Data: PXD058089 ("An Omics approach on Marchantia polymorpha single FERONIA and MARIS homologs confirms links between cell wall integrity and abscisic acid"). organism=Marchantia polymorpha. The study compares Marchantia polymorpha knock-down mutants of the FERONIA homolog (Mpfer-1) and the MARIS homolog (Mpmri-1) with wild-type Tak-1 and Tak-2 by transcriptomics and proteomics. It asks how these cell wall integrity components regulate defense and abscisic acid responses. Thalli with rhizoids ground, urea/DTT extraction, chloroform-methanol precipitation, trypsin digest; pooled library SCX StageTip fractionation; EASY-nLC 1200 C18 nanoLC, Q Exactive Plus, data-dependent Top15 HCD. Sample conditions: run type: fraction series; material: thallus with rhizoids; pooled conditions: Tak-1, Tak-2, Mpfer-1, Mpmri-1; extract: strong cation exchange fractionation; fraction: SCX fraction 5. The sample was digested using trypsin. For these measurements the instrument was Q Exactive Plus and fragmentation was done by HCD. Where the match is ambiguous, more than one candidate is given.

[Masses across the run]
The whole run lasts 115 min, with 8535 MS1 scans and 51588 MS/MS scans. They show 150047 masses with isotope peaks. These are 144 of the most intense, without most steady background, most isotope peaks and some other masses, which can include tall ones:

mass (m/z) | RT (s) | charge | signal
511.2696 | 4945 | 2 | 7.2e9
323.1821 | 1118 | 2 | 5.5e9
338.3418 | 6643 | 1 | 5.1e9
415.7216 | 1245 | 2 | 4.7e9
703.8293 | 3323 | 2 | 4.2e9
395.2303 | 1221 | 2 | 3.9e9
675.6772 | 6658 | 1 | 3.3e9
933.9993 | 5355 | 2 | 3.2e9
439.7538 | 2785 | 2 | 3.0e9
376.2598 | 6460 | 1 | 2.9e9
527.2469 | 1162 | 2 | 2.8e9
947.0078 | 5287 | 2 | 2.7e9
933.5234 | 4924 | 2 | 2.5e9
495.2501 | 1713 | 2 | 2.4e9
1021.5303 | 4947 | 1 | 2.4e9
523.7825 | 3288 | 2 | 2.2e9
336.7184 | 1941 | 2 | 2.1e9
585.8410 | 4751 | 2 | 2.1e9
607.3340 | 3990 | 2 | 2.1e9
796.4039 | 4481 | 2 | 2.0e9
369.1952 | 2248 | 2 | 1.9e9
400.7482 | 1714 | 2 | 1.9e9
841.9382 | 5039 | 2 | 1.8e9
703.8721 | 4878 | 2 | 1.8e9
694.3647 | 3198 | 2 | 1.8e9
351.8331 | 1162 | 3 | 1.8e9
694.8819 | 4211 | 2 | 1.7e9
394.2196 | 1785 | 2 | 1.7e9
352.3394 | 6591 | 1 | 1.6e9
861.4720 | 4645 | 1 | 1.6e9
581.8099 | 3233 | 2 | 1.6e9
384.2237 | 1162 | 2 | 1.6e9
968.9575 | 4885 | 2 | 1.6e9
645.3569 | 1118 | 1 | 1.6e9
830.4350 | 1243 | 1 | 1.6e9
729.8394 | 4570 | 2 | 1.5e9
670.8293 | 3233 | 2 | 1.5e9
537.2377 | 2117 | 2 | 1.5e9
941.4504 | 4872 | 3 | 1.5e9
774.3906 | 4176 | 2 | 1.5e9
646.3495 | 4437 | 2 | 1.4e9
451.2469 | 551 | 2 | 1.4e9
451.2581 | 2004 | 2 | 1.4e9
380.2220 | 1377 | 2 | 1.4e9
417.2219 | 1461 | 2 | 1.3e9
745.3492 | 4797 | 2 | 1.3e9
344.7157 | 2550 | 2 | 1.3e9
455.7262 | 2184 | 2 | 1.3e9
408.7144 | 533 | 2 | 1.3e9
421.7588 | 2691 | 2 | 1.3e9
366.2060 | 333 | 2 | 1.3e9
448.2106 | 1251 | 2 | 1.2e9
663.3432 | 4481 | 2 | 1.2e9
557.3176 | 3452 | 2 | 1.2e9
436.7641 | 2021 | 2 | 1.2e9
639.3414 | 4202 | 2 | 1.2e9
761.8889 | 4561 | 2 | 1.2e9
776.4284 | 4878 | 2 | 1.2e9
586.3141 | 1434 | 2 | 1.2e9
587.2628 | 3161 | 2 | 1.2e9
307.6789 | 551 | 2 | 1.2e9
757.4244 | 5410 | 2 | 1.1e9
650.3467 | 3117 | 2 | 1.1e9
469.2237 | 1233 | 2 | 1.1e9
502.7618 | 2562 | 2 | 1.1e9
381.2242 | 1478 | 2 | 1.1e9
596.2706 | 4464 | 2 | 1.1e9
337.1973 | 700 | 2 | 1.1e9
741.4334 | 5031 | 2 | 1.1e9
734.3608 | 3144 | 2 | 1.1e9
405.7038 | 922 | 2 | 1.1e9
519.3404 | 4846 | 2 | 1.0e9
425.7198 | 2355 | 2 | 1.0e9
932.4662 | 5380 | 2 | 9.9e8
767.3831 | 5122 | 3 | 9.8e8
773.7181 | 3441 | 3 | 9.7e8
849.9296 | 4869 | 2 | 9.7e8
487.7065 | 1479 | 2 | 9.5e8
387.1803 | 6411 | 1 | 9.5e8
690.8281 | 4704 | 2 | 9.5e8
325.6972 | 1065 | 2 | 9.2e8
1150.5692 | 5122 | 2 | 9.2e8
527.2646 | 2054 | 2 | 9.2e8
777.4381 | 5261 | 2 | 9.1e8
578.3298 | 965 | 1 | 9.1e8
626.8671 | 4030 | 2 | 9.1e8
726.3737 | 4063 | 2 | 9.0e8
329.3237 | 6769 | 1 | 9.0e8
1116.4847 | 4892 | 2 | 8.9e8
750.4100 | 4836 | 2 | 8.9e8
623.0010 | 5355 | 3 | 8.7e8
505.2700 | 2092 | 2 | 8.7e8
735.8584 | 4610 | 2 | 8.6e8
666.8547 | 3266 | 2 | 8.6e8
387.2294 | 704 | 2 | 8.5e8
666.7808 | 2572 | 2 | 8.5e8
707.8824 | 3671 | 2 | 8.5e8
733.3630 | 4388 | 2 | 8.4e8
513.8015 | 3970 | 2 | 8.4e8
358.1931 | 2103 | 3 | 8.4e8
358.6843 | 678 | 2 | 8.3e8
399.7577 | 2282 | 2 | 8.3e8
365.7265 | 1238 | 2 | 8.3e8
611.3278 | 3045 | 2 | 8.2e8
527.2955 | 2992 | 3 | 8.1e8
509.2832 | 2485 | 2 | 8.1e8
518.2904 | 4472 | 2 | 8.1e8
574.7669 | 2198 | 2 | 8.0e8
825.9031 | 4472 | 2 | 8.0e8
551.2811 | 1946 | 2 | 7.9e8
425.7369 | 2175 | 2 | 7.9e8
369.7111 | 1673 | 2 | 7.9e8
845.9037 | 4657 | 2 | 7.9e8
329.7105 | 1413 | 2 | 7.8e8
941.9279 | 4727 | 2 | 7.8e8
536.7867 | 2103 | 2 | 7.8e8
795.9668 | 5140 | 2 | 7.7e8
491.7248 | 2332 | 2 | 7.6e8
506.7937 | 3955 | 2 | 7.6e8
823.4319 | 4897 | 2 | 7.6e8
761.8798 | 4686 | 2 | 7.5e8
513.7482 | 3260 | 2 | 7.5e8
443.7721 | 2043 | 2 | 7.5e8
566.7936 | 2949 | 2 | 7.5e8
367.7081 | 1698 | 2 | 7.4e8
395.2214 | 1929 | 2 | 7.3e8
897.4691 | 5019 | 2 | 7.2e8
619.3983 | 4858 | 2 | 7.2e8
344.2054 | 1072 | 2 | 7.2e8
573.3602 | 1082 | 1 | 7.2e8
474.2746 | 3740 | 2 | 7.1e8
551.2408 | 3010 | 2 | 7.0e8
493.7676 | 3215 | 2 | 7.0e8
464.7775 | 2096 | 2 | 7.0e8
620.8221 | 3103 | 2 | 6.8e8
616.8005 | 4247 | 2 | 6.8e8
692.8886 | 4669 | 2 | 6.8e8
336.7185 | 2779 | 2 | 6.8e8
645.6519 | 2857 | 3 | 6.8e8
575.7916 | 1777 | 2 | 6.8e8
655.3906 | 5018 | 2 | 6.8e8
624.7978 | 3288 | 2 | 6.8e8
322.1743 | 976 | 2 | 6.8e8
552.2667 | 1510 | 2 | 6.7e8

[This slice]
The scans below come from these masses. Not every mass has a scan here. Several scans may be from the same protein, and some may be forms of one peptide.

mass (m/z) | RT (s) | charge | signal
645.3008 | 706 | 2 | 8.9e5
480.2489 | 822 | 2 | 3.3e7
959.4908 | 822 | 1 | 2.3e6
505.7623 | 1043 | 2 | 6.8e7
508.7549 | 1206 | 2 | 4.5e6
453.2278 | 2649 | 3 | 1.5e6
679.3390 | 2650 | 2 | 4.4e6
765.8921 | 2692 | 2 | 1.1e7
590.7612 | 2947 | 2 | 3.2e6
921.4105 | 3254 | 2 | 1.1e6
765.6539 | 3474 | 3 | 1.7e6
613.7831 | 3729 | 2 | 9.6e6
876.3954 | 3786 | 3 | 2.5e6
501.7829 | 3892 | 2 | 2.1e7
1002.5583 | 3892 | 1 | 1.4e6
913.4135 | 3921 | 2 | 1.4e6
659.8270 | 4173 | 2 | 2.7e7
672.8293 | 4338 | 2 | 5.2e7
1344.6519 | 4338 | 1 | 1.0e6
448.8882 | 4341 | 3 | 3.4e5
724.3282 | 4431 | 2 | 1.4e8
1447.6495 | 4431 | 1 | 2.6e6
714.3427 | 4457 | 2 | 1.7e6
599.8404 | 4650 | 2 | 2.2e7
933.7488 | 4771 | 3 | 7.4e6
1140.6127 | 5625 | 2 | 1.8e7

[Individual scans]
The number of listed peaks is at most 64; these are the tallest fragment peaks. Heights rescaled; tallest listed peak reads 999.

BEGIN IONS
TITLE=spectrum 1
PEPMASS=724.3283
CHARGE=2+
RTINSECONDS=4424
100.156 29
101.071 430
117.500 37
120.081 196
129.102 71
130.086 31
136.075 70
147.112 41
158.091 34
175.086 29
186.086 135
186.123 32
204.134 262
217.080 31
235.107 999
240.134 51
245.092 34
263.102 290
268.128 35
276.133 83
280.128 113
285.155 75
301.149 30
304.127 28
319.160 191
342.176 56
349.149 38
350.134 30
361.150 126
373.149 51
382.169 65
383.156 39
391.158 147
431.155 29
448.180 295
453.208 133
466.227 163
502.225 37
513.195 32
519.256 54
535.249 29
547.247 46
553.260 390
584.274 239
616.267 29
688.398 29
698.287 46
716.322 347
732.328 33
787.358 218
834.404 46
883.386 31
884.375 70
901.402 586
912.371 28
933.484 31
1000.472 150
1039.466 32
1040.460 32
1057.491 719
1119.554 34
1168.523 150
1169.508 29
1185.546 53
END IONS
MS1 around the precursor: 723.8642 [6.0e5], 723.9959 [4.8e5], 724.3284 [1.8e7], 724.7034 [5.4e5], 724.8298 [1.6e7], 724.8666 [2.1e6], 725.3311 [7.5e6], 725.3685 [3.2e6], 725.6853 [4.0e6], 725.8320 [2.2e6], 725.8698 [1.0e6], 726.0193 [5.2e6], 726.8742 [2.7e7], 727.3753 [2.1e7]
Assignments: [(147.112, "y1"), (204.134, "y2"), (319.160, "y3"), (466.227, "y4"), (553.260, "y5"), (716.322, "y6"), (787.358, "y7"), (901.402, "y8"), (1000.472, "y9"), (1057.491, "y10"), (1185.546, "y11"), (263.102, "b2"), (391.158, "b3"), (448.180, "b4"), (547.247, "b5"), (732.328, "b7"), (129.102, "y1-18"), (130.086, "y1-17"), (186.123, "y2-18"), (301.149, "y3-18"), (535.249, "y5-18"), (883.386, "y8-18"), (884.375, "y8-17"), (1040.460, "y10-17"), (1168.523, "y11-17"), (584.274, "y11-18^2"), (245.092, "b2-18"), (373.149, "b3-18"), (431.155, "b4-17"), (235.107, "a2"), (519.256, "a5"), (158.091, "int QG-28"), (186.086, "int QG"), (276.133, "int FQ"), (285.155, "int QGV"), (342.176, "int GVNA"), (349.149, "int NAY"), (350.134, "int SFD"), (513.195, "int YSFD"), (101.071, "imm Q"), (120.081, "imm F"), (136.075, "imm Y")]
Putative peptide: DFQGVNAYSFDGK
Confidence: 0.99

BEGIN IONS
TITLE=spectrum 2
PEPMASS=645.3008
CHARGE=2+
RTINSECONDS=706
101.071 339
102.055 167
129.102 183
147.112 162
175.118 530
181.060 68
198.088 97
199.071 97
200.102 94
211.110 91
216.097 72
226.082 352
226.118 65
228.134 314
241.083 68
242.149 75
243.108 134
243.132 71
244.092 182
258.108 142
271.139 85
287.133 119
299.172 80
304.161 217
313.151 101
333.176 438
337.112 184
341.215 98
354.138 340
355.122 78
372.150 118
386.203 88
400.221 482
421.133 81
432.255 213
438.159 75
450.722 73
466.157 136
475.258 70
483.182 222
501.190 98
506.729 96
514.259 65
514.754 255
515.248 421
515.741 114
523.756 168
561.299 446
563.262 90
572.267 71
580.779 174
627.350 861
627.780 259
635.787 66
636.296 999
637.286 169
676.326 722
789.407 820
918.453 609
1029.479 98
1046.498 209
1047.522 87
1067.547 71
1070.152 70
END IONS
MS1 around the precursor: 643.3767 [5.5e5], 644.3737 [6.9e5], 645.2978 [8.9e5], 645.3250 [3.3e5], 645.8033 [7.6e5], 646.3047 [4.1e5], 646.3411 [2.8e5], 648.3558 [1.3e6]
Assignments: [(175.118, "y1"), (304.161, "y2"), (432.255, "y3"), (561.299, "y4"), (676.326, "y5"), (789.407, "y6"), (918.453, "y7"), (1046.498, "y8"), (523.756, "y8^2"), (580.779, "y9^2"), (244.092, "b2"), (372.150, "b3"), (501.190, "b4"), (287.133, "y2-17"), (386.203, "y6-18^2"), (450.722, "y7-18^2"), (1029.479, "y8-17"), (514.754, "y8-18^2"), (515.248, "y8-17^2"), (572.267, "y9-17^2"), (226.082, "b2-18"), (354.138, "b3-18"), (355.122, "b3-17"), (483.182, "b4-18"), (102.055, "a1"), (216.097, "a2"), (636.296, "prec-18^2"), (243.108, "int NQ"), (243.132, "int EL"), (258.108, "int QE"), (101.071, "imm Q")]
Putative peptide: ENQELDEKER
Confidence: 0.99

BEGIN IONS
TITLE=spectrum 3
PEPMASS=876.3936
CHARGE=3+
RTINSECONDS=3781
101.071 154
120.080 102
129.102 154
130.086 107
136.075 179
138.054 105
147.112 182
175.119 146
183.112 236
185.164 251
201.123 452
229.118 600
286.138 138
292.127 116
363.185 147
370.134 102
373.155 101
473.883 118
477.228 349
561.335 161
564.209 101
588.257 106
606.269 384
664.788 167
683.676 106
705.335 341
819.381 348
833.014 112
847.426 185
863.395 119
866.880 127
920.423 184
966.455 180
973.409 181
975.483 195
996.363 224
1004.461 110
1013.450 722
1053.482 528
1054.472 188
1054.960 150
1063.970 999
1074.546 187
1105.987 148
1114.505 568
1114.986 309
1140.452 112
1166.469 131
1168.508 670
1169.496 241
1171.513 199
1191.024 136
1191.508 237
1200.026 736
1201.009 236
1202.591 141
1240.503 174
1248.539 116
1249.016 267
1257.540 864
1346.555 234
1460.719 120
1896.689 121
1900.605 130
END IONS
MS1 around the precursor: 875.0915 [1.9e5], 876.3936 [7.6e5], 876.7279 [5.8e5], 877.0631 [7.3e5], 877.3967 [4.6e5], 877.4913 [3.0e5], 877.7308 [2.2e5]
Assignments: [(147.112, "y1"), (363.185, "y3"), (477.228, "y4"), (606.269, "y5"), (705.335, "y6"), (819.381, "y7"), (966.455, "y8"), (1053.482, "y9"), (1168.508, "y10"), (920.423, "y16^2"), (1013.450, "y18^2"), (1063.970, "y19^2"), (1114.505, "y20^2"), (1171.513, "y21^2"), (1200.026, "y22^2"), (1257.540, "y23^2"), (229.118, "b2"), (286.138, "b3"), (129.102, "y1-18"), (130.086, "y1-17"), (588.257, "y5-18"), (1054.960, "y19-18^2"), (1105.987, "y20-17^2"), (1191.024, "y22-18^2"), (1191.508, "y22-17^2"), (1248.539, "y23-18^2"), (1249.016, "y23-17^2"), (664.788, "b13-18^2"), (201.123, "a2"), (120.080, "imm F")]
Putative peptide: IDGNTTGEDRESAIDSFNVENSEK
Confidence: 0.99

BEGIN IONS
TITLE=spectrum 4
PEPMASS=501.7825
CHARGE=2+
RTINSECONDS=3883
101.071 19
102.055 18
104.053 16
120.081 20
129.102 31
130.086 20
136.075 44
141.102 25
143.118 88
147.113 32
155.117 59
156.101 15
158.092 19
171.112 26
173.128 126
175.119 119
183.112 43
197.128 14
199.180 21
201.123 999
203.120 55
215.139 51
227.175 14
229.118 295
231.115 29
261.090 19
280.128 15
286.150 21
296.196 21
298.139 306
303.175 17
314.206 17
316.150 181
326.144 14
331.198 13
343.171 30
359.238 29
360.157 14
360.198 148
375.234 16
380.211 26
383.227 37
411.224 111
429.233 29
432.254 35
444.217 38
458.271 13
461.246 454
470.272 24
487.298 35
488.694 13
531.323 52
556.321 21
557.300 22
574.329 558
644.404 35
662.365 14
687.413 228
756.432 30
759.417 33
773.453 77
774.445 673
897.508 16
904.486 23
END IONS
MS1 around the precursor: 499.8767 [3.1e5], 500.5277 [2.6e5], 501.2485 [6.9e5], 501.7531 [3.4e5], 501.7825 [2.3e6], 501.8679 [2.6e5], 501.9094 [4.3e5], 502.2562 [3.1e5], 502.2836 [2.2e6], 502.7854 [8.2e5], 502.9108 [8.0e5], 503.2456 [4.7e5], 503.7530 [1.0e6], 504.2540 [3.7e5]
Assignments: [(175.119, "y1"), (303.175, "y2"), (360.198, "y3"), (461.246, "y4"), (574.329, "y5"), (687.413, "y6"), (774.445, "y7"), (229.118, "b2"), (316.150, "b3"), (429.233, "b4"), (158.092, "y1-17"), (286.150, "y2-17"), (343.171, "y3-17"), (444.217, "y4-17"), (556.321, "y5-18"), (557.300, "y5-17"), (756.432, "y7-18"), (298.139, "b3-18"), (411.224, "b4-18"), (201.123, "a2"), (197.128, "int IT-18"), (199.180, "int LI-28"), (215.139, "int IT"), (227.175, "int LI"), (296.196, "int LSL-18"), (314.206, "int LSL"), (101.071, "imm Q")]
Putative peptide: DLSLITGQR
Confidence: 0.99

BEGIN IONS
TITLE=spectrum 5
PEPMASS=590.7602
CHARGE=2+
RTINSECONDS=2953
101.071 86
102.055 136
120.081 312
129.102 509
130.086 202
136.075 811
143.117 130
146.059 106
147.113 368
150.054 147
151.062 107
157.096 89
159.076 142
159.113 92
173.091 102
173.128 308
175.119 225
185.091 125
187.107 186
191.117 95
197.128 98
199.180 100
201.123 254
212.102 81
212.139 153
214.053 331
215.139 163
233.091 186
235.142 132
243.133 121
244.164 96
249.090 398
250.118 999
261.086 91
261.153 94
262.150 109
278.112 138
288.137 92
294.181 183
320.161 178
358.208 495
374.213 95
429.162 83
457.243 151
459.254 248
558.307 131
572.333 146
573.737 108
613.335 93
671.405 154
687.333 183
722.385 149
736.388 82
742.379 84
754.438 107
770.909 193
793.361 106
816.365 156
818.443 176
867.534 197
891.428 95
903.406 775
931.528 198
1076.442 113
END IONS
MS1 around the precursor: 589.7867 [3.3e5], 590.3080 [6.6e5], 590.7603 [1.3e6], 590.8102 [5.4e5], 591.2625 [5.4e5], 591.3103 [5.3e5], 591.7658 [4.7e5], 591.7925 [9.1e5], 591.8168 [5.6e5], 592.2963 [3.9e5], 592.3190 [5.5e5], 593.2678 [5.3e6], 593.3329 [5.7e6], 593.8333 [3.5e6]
Assignments: [(147.113, "y1"), (294.181, "y2"), (457.243, "y3"), (687.333, "y5"), (903.406, "y7"), (278.112, "b2"), (129.102, "y1-18"), (130.086, "y1-17"), (261.086, "b2-17"), (250.118, "a2"), (102.055, "imm E"), (120.081, "imm F"), (136.075, "imm Y")]
Putative peptide: NYSETEYFK
Confidence: 0.99

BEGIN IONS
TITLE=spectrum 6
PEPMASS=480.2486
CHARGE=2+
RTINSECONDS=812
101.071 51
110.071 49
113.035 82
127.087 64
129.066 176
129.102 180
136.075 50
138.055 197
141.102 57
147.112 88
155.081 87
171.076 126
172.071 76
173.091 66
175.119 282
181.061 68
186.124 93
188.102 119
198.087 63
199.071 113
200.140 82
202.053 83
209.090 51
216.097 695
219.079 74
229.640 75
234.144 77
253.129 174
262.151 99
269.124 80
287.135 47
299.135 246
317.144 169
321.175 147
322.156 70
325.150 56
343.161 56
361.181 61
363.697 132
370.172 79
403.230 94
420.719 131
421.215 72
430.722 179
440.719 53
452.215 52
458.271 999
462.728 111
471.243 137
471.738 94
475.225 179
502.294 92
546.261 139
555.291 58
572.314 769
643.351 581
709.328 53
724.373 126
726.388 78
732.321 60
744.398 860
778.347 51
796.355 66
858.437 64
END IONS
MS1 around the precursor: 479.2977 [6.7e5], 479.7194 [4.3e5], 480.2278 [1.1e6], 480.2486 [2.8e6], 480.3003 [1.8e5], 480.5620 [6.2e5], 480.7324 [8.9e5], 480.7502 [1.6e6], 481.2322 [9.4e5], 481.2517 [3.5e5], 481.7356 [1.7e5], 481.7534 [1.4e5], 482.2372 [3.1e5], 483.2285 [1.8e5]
Assignments: [(175.119, "y1"), (262.151, "y2"), (458.271, "y4"), (229.640, "y4^2"), (572.314, "y5"), (643.351, "y6"), (744.398, "y7"), (858.437, "y8"), (216.097, "b2"), (317.144, "b3"), (555.291, "y5-17"), (726.388, "y7-18"), (363.697, "y7-18^2"), (420.719, "y8-18^2"), (421.215, "y8-17^2"), (198.087, "b2-18"), (199.071, "b2-17"), (299.135, "b3-18"), (370.172, "b4-18"), (188.102, "a2"), (471.243, "prec-18^2"), (471.738, "prec-17^2"), (155.081, "int TA-18"), (173.091, "int TA"), (269.124, "int NTA-18"), (287.135, "int NTA")]
Putative peptide: TNTANPVSR
Confidence: 0.99

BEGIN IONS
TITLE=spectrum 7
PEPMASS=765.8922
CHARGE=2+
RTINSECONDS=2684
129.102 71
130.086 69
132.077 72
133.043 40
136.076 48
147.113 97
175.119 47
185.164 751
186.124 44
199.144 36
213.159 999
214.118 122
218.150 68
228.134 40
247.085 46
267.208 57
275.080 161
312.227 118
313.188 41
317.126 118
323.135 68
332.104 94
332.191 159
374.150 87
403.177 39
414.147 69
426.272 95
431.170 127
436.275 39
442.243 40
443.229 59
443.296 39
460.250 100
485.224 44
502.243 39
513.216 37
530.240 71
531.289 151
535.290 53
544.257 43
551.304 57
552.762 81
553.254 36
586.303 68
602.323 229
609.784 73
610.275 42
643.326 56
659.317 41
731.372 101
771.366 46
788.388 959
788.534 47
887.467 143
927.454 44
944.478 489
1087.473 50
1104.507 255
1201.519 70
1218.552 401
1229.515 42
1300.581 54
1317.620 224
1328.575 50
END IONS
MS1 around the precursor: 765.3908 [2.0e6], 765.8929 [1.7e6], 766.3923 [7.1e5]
Assignments: [(147.113, "y1"), (218.150, "y2"), (332.191, "y3"), (460.250, "y4"), (531.289, "y5"), (602.323, "y6"), (731.372, "y7"), (788.388, "y8"), (887.467, "y9"), (944.478, "y10"), (1104.507, "y11"), (552.762, "y11^2"), (1218.552, "y12"), (609.784, "y12^2"), (1317.620, "y13"), (659.317, "y13^2"), (213.159, "b2"), (312.227, "b3"), (426.272, "b4"), (586.303, "b5"), (643.326, "b6"), (129.102, "y1-18"), (130.086, "y1-17"), (442.243, "y4-18"), (443.229, "y4-17"), (771.366, "y8-17"), (927.454, "y10-17"), (1087.473, "y11-17"), (1201.519, "y12-17"), (1300.581, "y13-17"), (185.164, "a2"), (186.124, "int VN-28"), (199.144, "int VV"), (214.118, "int VN"), (247.085, "int NC[+57.0215]-28"), (275.080, "int NC[+57.0215]"), (313.188, "int VVN"), (317.126, "int C[+57.0215]GV"), (332.104, "int NC[+57.0215]G"), (374.150, "int VNC[+57.0215]"), (431.170, "int VNC[+57.0215]G"), (133.043, "imm C(cam)")]
Putative peptide: IVVNC[+57.0215]GVGEAAQNAK isolated at M+1
Confidence: 0.99

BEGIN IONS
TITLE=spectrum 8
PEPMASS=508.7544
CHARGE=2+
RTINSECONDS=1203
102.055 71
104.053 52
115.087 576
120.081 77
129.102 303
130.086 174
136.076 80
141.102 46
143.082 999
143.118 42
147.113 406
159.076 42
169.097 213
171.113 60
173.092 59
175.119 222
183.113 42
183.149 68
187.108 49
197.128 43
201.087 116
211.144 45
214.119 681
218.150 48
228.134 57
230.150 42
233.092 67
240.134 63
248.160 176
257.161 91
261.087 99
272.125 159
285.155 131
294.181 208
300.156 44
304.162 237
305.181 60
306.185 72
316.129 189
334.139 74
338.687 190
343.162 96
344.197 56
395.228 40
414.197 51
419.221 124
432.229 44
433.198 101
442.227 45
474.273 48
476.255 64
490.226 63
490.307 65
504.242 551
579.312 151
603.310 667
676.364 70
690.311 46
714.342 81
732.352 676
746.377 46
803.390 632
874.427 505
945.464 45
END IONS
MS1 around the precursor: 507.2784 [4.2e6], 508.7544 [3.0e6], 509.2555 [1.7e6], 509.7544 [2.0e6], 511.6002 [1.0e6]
Assignments: [(175.119, "y1"), (304.162, "y2"), (504.242, "y4"), (603.310, "y5"), (732.352, "y6"), (803.390, "y7"), (874.427, "y8"), (945.464, "y9"), (143.082, "b2"), (214.119, "b3"), (285.155, "b4"), (414.197, "b5"), (714.342, "y6-18"), (115.087, "a2"), (257.161, "a4"), (143.118, "int VA-28"), (171.113, "int VA"), (173.092, "int AE-28"), (201.087, "int AE"), (272.125, "int AAE"), (300.156, "int AEV"), (343.162, "int AAAE"), (102.055, "imm E")]
Putative peptide: AAAAEVAEER
Confidence: 0.99

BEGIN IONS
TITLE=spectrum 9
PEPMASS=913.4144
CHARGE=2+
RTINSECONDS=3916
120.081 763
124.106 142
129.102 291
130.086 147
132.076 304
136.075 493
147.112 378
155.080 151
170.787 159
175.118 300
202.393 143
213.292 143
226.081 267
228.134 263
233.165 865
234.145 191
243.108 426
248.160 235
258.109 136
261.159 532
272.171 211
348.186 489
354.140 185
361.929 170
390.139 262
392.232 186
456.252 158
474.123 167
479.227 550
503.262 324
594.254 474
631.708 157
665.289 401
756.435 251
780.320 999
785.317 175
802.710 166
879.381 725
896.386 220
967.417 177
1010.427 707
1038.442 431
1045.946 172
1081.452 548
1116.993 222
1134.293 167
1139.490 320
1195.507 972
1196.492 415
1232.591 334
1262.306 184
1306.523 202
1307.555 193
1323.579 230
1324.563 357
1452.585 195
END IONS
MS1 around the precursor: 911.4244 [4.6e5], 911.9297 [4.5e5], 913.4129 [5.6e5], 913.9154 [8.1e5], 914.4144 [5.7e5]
Assignments: [(147.112, "y1"), (234.145, "y2"), (348.186, "y3"), (479.227, "y4"), (594.254, "y5"), (665.289, "y6"), (780.320, "y7"), (879.381, "y8"), (1010.427, "y9"), (1081.452, "y10"), (1195.507, "y11"), (1323.579, "y12"), (261.159, "b2"), (503.262, "b4"), (1232.591, "b11"), (129.102, "y1-18"), (130.086, "y1-17"), (1306.523, "y12-17"), (233.165, "a2"), (228.134, "int LN"), (243.108, "int NQ"), (120.081, "imm F")]
Putative peptide: FLNQQNAMVDADMNSK
Confidence: 0.99

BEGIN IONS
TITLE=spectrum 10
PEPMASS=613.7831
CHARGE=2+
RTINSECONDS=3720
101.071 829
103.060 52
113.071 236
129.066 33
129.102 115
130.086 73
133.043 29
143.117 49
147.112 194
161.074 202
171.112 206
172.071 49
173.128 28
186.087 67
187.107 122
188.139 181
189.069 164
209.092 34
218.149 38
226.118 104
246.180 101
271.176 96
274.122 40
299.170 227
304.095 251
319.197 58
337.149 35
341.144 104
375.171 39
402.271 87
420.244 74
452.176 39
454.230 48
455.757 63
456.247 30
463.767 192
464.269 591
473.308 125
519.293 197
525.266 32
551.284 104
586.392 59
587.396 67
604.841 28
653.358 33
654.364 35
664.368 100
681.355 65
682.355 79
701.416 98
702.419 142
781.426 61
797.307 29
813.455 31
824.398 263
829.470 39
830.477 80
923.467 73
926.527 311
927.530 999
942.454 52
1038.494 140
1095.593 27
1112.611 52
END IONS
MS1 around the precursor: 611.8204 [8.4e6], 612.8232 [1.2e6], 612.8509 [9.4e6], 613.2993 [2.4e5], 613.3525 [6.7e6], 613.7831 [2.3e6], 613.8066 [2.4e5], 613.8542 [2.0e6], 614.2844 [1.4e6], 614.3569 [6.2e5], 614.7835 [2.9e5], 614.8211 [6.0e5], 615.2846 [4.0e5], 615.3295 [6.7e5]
Assignments: [(147.112, "y1"), (218.149, "y2"), (319.197, "y3"), (420.244, "y4"), (551.284, "y5"), (664.368, "y6"), (824.398, "y7"), (923.467, "y8"), (1038.494, "y9"), (189.069, "b2"), (304.095, "b3"), (129.102, "y1-18"), (130.086, "y1-17"), (161.074, "a2"), (133.043, "imm C(cam)")]
Putative peptide: GMDVC[+57.0215]IMTTAK
Confidence: 0.99

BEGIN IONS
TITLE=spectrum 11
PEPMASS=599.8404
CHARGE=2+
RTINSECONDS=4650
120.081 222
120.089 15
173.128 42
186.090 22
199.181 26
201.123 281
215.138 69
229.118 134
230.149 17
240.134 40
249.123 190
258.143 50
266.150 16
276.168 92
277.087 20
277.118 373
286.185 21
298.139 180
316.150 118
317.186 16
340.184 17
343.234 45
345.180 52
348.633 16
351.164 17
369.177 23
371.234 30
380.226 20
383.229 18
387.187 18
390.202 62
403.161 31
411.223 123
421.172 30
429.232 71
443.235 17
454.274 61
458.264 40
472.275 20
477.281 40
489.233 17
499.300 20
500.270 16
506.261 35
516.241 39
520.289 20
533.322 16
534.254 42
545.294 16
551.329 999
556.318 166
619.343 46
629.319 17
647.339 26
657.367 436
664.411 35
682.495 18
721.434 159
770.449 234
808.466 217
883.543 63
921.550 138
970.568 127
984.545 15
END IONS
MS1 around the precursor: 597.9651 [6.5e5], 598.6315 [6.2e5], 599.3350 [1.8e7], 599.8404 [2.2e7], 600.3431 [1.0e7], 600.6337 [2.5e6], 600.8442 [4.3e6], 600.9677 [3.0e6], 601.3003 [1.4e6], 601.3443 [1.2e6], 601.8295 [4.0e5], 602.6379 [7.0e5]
Against scan 4, this peptide measures about 196.12 Da heavier. Shared peaks include scan 4's b2, b3 and b4. Moved by the same mass: scan 4's y2 to 499.300 (y4 here), y3 to 556.318 (y5 here), y4 to 657.367 (y6 here), y5 to 770.449 (y7 here), y7 to 970.568 (y9 here).
Assignments: [(215.138, "y2"), (499.300, "y4"), (556.318, "y5"), (657.367, "y6"), (770.449, "y7"), (970.568, "y9"), (229.118, "b2"), (316.150, "b3"), (429.232, "b4"), (984.545, "b9"), (533.322, "y10-18^2"), (298.139, "b3-18"), (411.223, "b4-18"), (201.123, "a2"), (443.235, "int TGQR")]
Putative peptide: DLSLITGQRPV
Confidence: 0.99

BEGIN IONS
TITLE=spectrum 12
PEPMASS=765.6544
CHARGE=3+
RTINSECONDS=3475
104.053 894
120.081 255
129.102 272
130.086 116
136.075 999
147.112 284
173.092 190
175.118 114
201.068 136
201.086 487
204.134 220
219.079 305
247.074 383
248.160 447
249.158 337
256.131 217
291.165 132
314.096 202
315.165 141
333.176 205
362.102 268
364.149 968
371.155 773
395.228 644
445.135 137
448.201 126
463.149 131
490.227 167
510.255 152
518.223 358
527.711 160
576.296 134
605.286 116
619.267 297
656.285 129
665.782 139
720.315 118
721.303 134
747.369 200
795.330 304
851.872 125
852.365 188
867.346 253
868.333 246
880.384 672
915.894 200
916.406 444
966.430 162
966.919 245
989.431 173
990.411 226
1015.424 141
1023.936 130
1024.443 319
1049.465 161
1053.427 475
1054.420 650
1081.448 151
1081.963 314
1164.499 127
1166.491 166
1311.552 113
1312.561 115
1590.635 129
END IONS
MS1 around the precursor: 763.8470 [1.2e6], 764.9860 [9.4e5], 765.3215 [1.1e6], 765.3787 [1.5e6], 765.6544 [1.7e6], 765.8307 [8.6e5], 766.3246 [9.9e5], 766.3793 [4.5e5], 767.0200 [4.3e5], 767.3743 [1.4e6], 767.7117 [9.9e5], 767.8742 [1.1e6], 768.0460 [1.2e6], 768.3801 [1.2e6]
Assignments: [(147.112, "y1"), (204.134, "y2"), (333.176, "y3"), (448.201, "y4"), (576.296, "y5"), (1049.465, "y9"), (1164.499, "y10"), (1311.552, "y11"), (656.285, "y11^2"), (795.330, "y13^2"), (851.872, "y14^2"), (880.384, "y15^2"), (915.894, "y16^2"), (966.430, "y17^2"), (1023.936, "y18^2"), (1081.448, "y19^2"), (721.303, "y19^3"), (247.074, "b2"), (362.102, "b3"), (463.149, "b4"), (867.346, "b8"), (129.102, "y1-18"), (130.086, "y1-17"), (315.165, "y3-18"), (1015.424, "y18-17^2"), (445.135, "b4-18"), (219.079, "a2"), (173.092, "int TA"), (104.053, "imm M"), (120.081, "imm F"), (136.075, "imm Y"), (1024.443, "y18^2+i"), (1312.561, "y11+i")]
Putative peptide: MDDTAGLYDFDDKDDKDEGK isolated at M+2
Confidence: 0.99

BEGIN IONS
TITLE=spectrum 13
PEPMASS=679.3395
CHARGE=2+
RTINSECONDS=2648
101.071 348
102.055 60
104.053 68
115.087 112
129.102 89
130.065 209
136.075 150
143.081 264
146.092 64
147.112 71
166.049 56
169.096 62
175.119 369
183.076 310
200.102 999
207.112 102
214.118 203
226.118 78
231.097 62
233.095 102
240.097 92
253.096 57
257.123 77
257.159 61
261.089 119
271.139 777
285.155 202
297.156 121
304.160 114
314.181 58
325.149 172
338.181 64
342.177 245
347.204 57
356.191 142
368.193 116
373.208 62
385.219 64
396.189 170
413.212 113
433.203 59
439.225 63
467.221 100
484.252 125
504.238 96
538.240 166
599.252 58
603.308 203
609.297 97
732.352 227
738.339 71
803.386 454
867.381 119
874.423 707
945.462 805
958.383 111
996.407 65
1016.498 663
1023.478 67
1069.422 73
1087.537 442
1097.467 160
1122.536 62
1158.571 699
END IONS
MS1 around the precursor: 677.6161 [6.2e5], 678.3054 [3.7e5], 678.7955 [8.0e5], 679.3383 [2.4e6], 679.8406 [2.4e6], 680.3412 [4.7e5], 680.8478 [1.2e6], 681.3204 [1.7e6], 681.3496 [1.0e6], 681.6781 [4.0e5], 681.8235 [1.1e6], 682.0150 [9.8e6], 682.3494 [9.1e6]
Relative to scan 8, this peptide measures about 341.17 Da heavier. Shared peaks include that scan's y1, y2, y4, y5, y6, y7, y8 and y9. Moved by the same mass: scan 8's b2 to 484.252 (b6 here).
Assignments: [(175.119, "y1"), (304.160, "y2"), (433.203, "y3"), (504.238, "y4"), (603.308, "y5"), (732.352, "y6"), (803.386, "y7"), (874.423, "y8"), (945.462, "y9"), (1016.498, "y10"), (1087.537, "y11"), (1158.571, "y12"), (200.102, "b2"), (271.139, "b3"), (342.177, "b4"), (413.212, "b5"), (484.252, "b6"), (183.076, "b2-17"), (325.149, "b4-17"), (396.189, "b5-17"), (467.221, "b6-17"), (609.297, "b8-17"), (738.339, "b9-17"), (314.181, "a4"), (385.219, "a5"), (115.087, "int AA-28"), (143.081, "int AA"), (214.118, "int AAA"), (285.155, "int AAAA"), (101.071, "imm Q"), (102.055, "imm E")]
Putative peptide: AQAAAAAAEVAEER
Confidence: 0.99

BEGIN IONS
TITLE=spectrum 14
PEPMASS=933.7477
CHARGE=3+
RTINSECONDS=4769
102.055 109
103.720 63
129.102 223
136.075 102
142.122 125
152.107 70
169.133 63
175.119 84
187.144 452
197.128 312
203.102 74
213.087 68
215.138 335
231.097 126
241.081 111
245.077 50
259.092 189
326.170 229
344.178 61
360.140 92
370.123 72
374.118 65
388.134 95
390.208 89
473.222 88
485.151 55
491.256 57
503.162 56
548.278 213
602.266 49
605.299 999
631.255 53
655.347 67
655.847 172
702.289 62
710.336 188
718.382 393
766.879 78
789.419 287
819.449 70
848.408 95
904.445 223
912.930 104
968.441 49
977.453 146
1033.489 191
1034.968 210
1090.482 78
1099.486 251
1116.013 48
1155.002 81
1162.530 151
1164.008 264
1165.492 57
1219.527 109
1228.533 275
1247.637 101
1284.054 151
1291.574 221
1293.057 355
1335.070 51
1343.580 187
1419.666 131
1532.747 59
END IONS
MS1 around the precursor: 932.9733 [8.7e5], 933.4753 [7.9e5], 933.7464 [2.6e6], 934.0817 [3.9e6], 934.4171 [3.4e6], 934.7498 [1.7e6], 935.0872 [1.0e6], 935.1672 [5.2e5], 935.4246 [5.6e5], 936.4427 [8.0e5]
Assignments: [(175.119, "y1"), (390.208, "y4"), (491.256, "y5"), (548.278, "y6"), (605.299, "y7"), (718.382, "y8"), (789.419, "y9"), (904.445, "y10"), (1033.489, "y11"), (1162.530, "y12"), (1291.574, "y13"), (1419.666, "y14"), (710.336, "y14^2"), (1532.747, "y15"), (766.879, "y15^2"), (848.408, "y16^2"), (912.930, "y17^2"), (977.453, "y18^2"), (1034.968, "y19^2"), (1099.486, "y20^2"), (1164.008, "y21^2"), (1228.533, "y22^2"), (1293.057, "y23^2"), (1343.580, "y24^2"), (215.138, "b2"), (344.178, "b3"), (473.222, "b4"), (602.266, "b5"), (1155.002, "b20^2"), (968.441, "y18-18^2"), (1090.482, "y20-18^2"), (1219.527, "y22-18^2"), (1284.054, "y23-18^2"), (1335.070, "y24-17^2"), (197.128, "b2-18"), (326.170, "b3-18"), (187.144, "a2"), (203.102, "int TE-28"), (213.087, "int TE-18"), (231.097, "int TE"), (241.081, "int EE-18"), (245.077, "int ED"), (259.092, "int EE"), (360.140, "int TEE"), (370.123, "int EEE-18"), (374.118, "int EED"), (388.134, "int EEE"), (503.162, "int EEED"), (102.055, "imm E"), (136.075, "imm Y")]
Putative peptide: LTEEEEDEEYLKEEEDALGGTGGTR
Confidence: 0.99

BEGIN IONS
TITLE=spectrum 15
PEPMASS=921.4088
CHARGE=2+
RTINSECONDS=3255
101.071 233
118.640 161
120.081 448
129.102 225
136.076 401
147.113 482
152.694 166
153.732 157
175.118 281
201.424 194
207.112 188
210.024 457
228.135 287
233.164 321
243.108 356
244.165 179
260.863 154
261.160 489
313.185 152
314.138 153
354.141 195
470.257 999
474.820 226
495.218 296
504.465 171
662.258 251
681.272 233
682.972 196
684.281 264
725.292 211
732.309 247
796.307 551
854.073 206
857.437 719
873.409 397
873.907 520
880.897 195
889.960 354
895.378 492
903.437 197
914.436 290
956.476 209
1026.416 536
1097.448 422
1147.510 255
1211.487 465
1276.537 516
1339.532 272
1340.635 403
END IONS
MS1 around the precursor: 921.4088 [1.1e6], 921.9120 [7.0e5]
Against scan 9, this peptide measures about 15.99 Da heavier. The peaks in common include that scan's b2 and y1. Moved by the same mass: that scan's y4 to 495.218, y6 to 681.272, y7 to 796.307, y8 to 895.378, y9 to 1026.416.
Assignments: [(147.113, "y1"), (495.218, "y4"), (681.272, "y6"), (796.307, "y7"), (895.378, "y8"), (1026.416, "y9"), (1097.448, "y10"), (1211.487, "y11"), (1339.532, "y12"), (261.160, "b2"), (129.102, "y1-18"), (732.309, "y7-64"), (725.292, "y13-18^2"), (233.164, "a2"), (101.071, "imm Q"), (120.081, "imm F")]
Putative peptide: FLNQQNAMVDADM[+15.9949]NSK
Confidence: 0.99

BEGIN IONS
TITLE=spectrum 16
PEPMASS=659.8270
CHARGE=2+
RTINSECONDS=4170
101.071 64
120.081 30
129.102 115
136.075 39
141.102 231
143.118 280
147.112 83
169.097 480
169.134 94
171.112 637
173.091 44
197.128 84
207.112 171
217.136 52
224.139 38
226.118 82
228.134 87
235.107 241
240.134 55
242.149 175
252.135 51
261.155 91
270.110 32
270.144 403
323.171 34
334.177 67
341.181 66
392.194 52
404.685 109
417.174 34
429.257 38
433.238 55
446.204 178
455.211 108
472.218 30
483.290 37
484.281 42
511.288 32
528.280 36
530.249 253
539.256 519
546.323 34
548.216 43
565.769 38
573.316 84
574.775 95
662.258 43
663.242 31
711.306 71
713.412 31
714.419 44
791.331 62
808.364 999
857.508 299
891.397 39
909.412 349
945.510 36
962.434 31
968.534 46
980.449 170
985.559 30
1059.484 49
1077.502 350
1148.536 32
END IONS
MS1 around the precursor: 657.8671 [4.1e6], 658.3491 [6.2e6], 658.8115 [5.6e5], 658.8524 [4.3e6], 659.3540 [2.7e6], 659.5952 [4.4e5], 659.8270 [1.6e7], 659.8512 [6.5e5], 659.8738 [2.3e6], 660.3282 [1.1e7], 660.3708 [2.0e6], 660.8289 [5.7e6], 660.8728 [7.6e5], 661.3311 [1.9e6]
Assignments: [(147.112, "y1"), (261.155, "y2"), (392.194, "y3"), (711.306, "y6"), (808.364, "y7"), (404.685, "y7^2"), (909.412, "y8"), (455.211, "y8^2"), (980.449, "y9"), (1077.502, "y10"), (1148.536, "y11"), (574.775, "y11^2"), (171.112, "b2"), (242.149, "b3"), (511.288, "b6"), (129.102, "y1-18"), (791.331, "y7-17"), (891.397, "y8-18"), (446.204, "y8-18^2"), (962.434, "y9-18"), (1059.484, "y10-18"), (530.249, "y10-18^2"), (565.769, "y11-18^2"), (224.139, "b3-18"), (143.118, "a2"), (483.290, "a6"), (141.102, "int AP-28"), (169.097, "int AP"), (173.091, "int AT"), (240.134, "int APA"), (252.135, "int PAT-18"), (270.110, "int PGD"), (270.144, "int PAT"), (341.181, "int APAT"), (417.174, "int PGDF"), (548.216, "int PGDFM"), (662.258, "int PGDFMN"), (120.081, "imm F")]
Putative peptide: GLAPATPGDFMNK
Confidence: 0.99
Apparently also in the isolation window: SFVQPTLISQAK (2+, m/z 659.87): b2 235.107, b3 334.177, y4 433.238, y5 546.323, y8 857.508, y9 985.559

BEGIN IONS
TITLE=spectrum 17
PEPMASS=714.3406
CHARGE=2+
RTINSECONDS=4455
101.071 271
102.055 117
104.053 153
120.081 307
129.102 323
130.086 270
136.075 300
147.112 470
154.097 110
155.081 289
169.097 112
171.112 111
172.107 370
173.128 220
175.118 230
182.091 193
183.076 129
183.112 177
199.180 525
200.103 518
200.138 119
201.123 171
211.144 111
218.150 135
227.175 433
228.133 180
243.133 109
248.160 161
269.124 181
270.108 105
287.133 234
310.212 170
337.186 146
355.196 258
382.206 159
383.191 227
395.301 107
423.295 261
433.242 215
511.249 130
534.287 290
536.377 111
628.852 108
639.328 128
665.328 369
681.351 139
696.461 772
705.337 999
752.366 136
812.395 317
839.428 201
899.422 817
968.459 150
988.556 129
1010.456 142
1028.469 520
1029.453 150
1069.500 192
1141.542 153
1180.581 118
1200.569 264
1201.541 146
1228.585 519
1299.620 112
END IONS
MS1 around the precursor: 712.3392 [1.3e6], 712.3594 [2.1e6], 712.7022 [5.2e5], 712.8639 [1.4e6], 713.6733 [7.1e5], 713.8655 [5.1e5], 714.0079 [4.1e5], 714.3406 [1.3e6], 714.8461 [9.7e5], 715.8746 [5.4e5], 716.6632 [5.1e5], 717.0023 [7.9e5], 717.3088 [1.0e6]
Assignments: [(147.112, "y1"), (218.150, "y2"), (433.242, "y5"), (534.287, "y6"), (665.328, "y7"), (812.395, "y8"), (899.422, "y9"), (1028.469, "y10"), (1228.585, "y12"), (1299.620, "y13"), (200.103, "b2"), (287.133, "b3"), (129.102, "y1-18"), (130.086, "y1-17"), (200.138, "y2-18"), (201.123, "y2-17"), (1010.456, "y10-18"), (182.091, "b2-18"), (183.076, "b2-17"), (269.124, "b3-18"), (270.108, "b3-17"), (382.206, "b4-18"), (383.191, "b4-17"), (511.249, "b5-18"), (101.071, "a1"), (172.107, "a2"), (705.337, "prec-18^2"), (243.133, "int LE"), (102.055, "imm E"), (104.053, "imm M"), (120.081, "imm F")]
Putative peptide: QASLESFMTGSAAK
Confidence: 0.90

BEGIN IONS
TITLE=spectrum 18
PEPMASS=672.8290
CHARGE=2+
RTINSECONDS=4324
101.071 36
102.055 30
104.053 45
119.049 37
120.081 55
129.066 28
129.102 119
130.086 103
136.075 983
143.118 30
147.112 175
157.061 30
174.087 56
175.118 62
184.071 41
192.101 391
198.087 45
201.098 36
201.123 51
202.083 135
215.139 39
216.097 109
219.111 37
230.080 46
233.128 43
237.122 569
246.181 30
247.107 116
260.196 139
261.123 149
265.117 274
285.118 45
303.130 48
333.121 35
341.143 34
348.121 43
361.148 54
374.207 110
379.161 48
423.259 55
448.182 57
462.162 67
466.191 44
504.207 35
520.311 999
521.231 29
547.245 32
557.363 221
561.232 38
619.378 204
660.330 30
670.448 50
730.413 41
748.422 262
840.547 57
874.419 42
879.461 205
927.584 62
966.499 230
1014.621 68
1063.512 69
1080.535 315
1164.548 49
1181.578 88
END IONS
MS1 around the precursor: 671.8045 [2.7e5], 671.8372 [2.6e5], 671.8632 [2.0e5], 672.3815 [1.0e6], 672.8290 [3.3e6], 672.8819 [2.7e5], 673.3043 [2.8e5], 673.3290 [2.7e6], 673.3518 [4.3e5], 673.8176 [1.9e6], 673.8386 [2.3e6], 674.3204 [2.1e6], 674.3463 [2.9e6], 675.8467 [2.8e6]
Assignments: [(147.112, "y1"), (260.196, "y2"), (423.259, "y3"), (520.311, "y4"), (619.378, "y5"), (748.422, "y6"), (879.461, "y7"), (966.499, "y8"), (1080.535, "y9"), (1181.578, "y10"), (265.117, "b2"), (379.161, "b3"), (466.191, "b4"), (129.102, "y1-18"), (130.086, "y1-17"), (730.413, "y6-18"), (1063.512, "y9-17"), (1164.548, "y10-17"), (247.107, "b2-18"), (361.148, "b3-18"), (448.182, "b4-18"), (237.122, "a2"), (174.087, "int NS-28"), (184.071, "int NS-18"), (198.087, "int TN-18"), (202.083, "int NS"), (216.097, "int TN"), (233.128, "int PY-28"), (261.123, "int PY"), (285.118, "int TNS-18"), (303.130, "int TNS"), (333.121, "int NSM"), (348.121, "int SME"), (374.207, "int PYL"), (462.162, "int NSME"), (102.055, "imm E"), (104.053, "imm M"), (136.075, "imm Y")]
Putative peptide: YTNSMEVPYLK
Confidence: 0.99

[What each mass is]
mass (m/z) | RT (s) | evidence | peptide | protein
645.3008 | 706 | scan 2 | ENQELDEKER | Uncharacterized protein (A0AAF6B0Y6)
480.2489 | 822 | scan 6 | TNTANPVSR | Large ribosomal subunit protein uL5c (A0A176VLP2)
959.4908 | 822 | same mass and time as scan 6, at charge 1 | TNTANPVSR | Large ribosomal subunit protein uL5c (A0A176VLP2)
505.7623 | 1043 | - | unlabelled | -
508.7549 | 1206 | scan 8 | AAAAEVAEER | Large ribosomal subunit protein uL5c (A0A176VLP2)
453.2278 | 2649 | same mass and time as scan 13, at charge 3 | AQAAAAAAEVAEER | Large ribosomal subunit protein uL5c (A0A176VLP2)
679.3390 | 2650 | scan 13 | AQAAAAAAEVAEER | Large ribosomal subunit protein uL5c (A0A176VLP2)
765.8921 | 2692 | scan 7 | IVVNC[+57.0215]GVGEAAQNAK isolated at M+1 | Large ribosomal subunit protein uL5c (A0A176VLP2)
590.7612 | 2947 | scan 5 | NYSETEYFK | Uncharacterized protein (A0AAF6B0Y6)
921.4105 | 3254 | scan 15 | FLNQQNAMVDADM[+15.9949]NSK | Uncharacterized protein (A0AAF6B0Y6)
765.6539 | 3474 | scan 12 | MDDTAGLYDFDDKDDKDEGK isolated at M+2 | Uncharacterized protein (A0AAF6B0Y6)
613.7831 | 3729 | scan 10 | GMDVC[+57.0215]IMTTAK | Large ribosomal subunit protein uL5c (A0A176VLP2)
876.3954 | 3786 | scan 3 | IDGNTTGEDRESAIDSFNVENSEK | Uncharacterized protein (A0AAF6B0Y6)
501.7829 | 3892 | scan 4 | DLSLITGQR | Large ribosomal subunit protein uL5c (A0A176VLP2)
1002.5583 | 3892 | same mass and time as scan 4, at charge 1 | DLSLITGQR | Large ribosomal subunit protein uL5c (A0A176VLP2)
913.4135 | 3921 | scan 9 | FLNQQNAMVDADMNSK | Uncharacterized protein (A0AAF6B0Y6)
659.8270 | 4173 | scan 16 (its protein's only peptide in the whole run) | GLAPATPGDFMNK | Peptidase S8/S53 domain-containing protein (A0A176WLU4) (rests on one peptide)
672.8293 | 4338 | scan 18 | YTNSMEVPYLK | Large ribosomal subunit protein uL5c (A0A176VLP2)
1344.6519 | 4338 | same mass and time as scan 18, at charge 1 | YTNSMEVPYLK | Large ribosomal subunit protein uL5c (A0A176VLP2)
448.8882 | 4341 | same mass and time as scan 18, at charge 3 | YTNSMEVPYLK | Large ribosomal subunit protein uL5c (A0A176VLP2)
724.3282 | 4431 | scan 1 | DFQGVNAYSFDGK | Large ribosomal subunit protein uL5c (A0A176VLP2)
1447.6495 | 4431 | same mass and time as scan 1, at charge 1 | DFQGVNAYSFDGK | Large ribosomal subunit protein uL5c (A0A176VLP2)
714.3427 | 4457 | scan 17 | QASLESFMTGSAAK | Uncharacterized protein (A0AAF6B0Y6)
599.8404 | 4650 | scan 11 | DLSLITGQRPV | Large ribosomal subunit protein uL5c (A0A176VLP2)
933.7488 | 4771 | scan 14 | LTEEEEDEEYLKEEEDALGGTGGTR | Uncharacterized protein (A0AAF6B0Y6)
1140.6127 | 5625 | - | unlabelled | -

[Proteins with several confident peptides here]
- Scans 1, 4, 6, 7, 8, 10, 11, 13 and 18: 9 peptides of Large ribosomal subunit protein uL5c (AXG93_3256s1100, A0A176VLP2). These scans cover residues 65-87, 106-116, 118-132, 140-150, 197-209 and 235-245 of its 287 residues.
- Scans 2, 3, 5, 9, 12, 14, 15 and 17: 7 peptides of Uncharacterized protein (Mp_3g15030, A0AAF6B0Y6). These scans cover residues 176-191, 234-258, 617-640, 790-809, 831-839, 1090-1099 and 1137-1150 of its 1155 residues.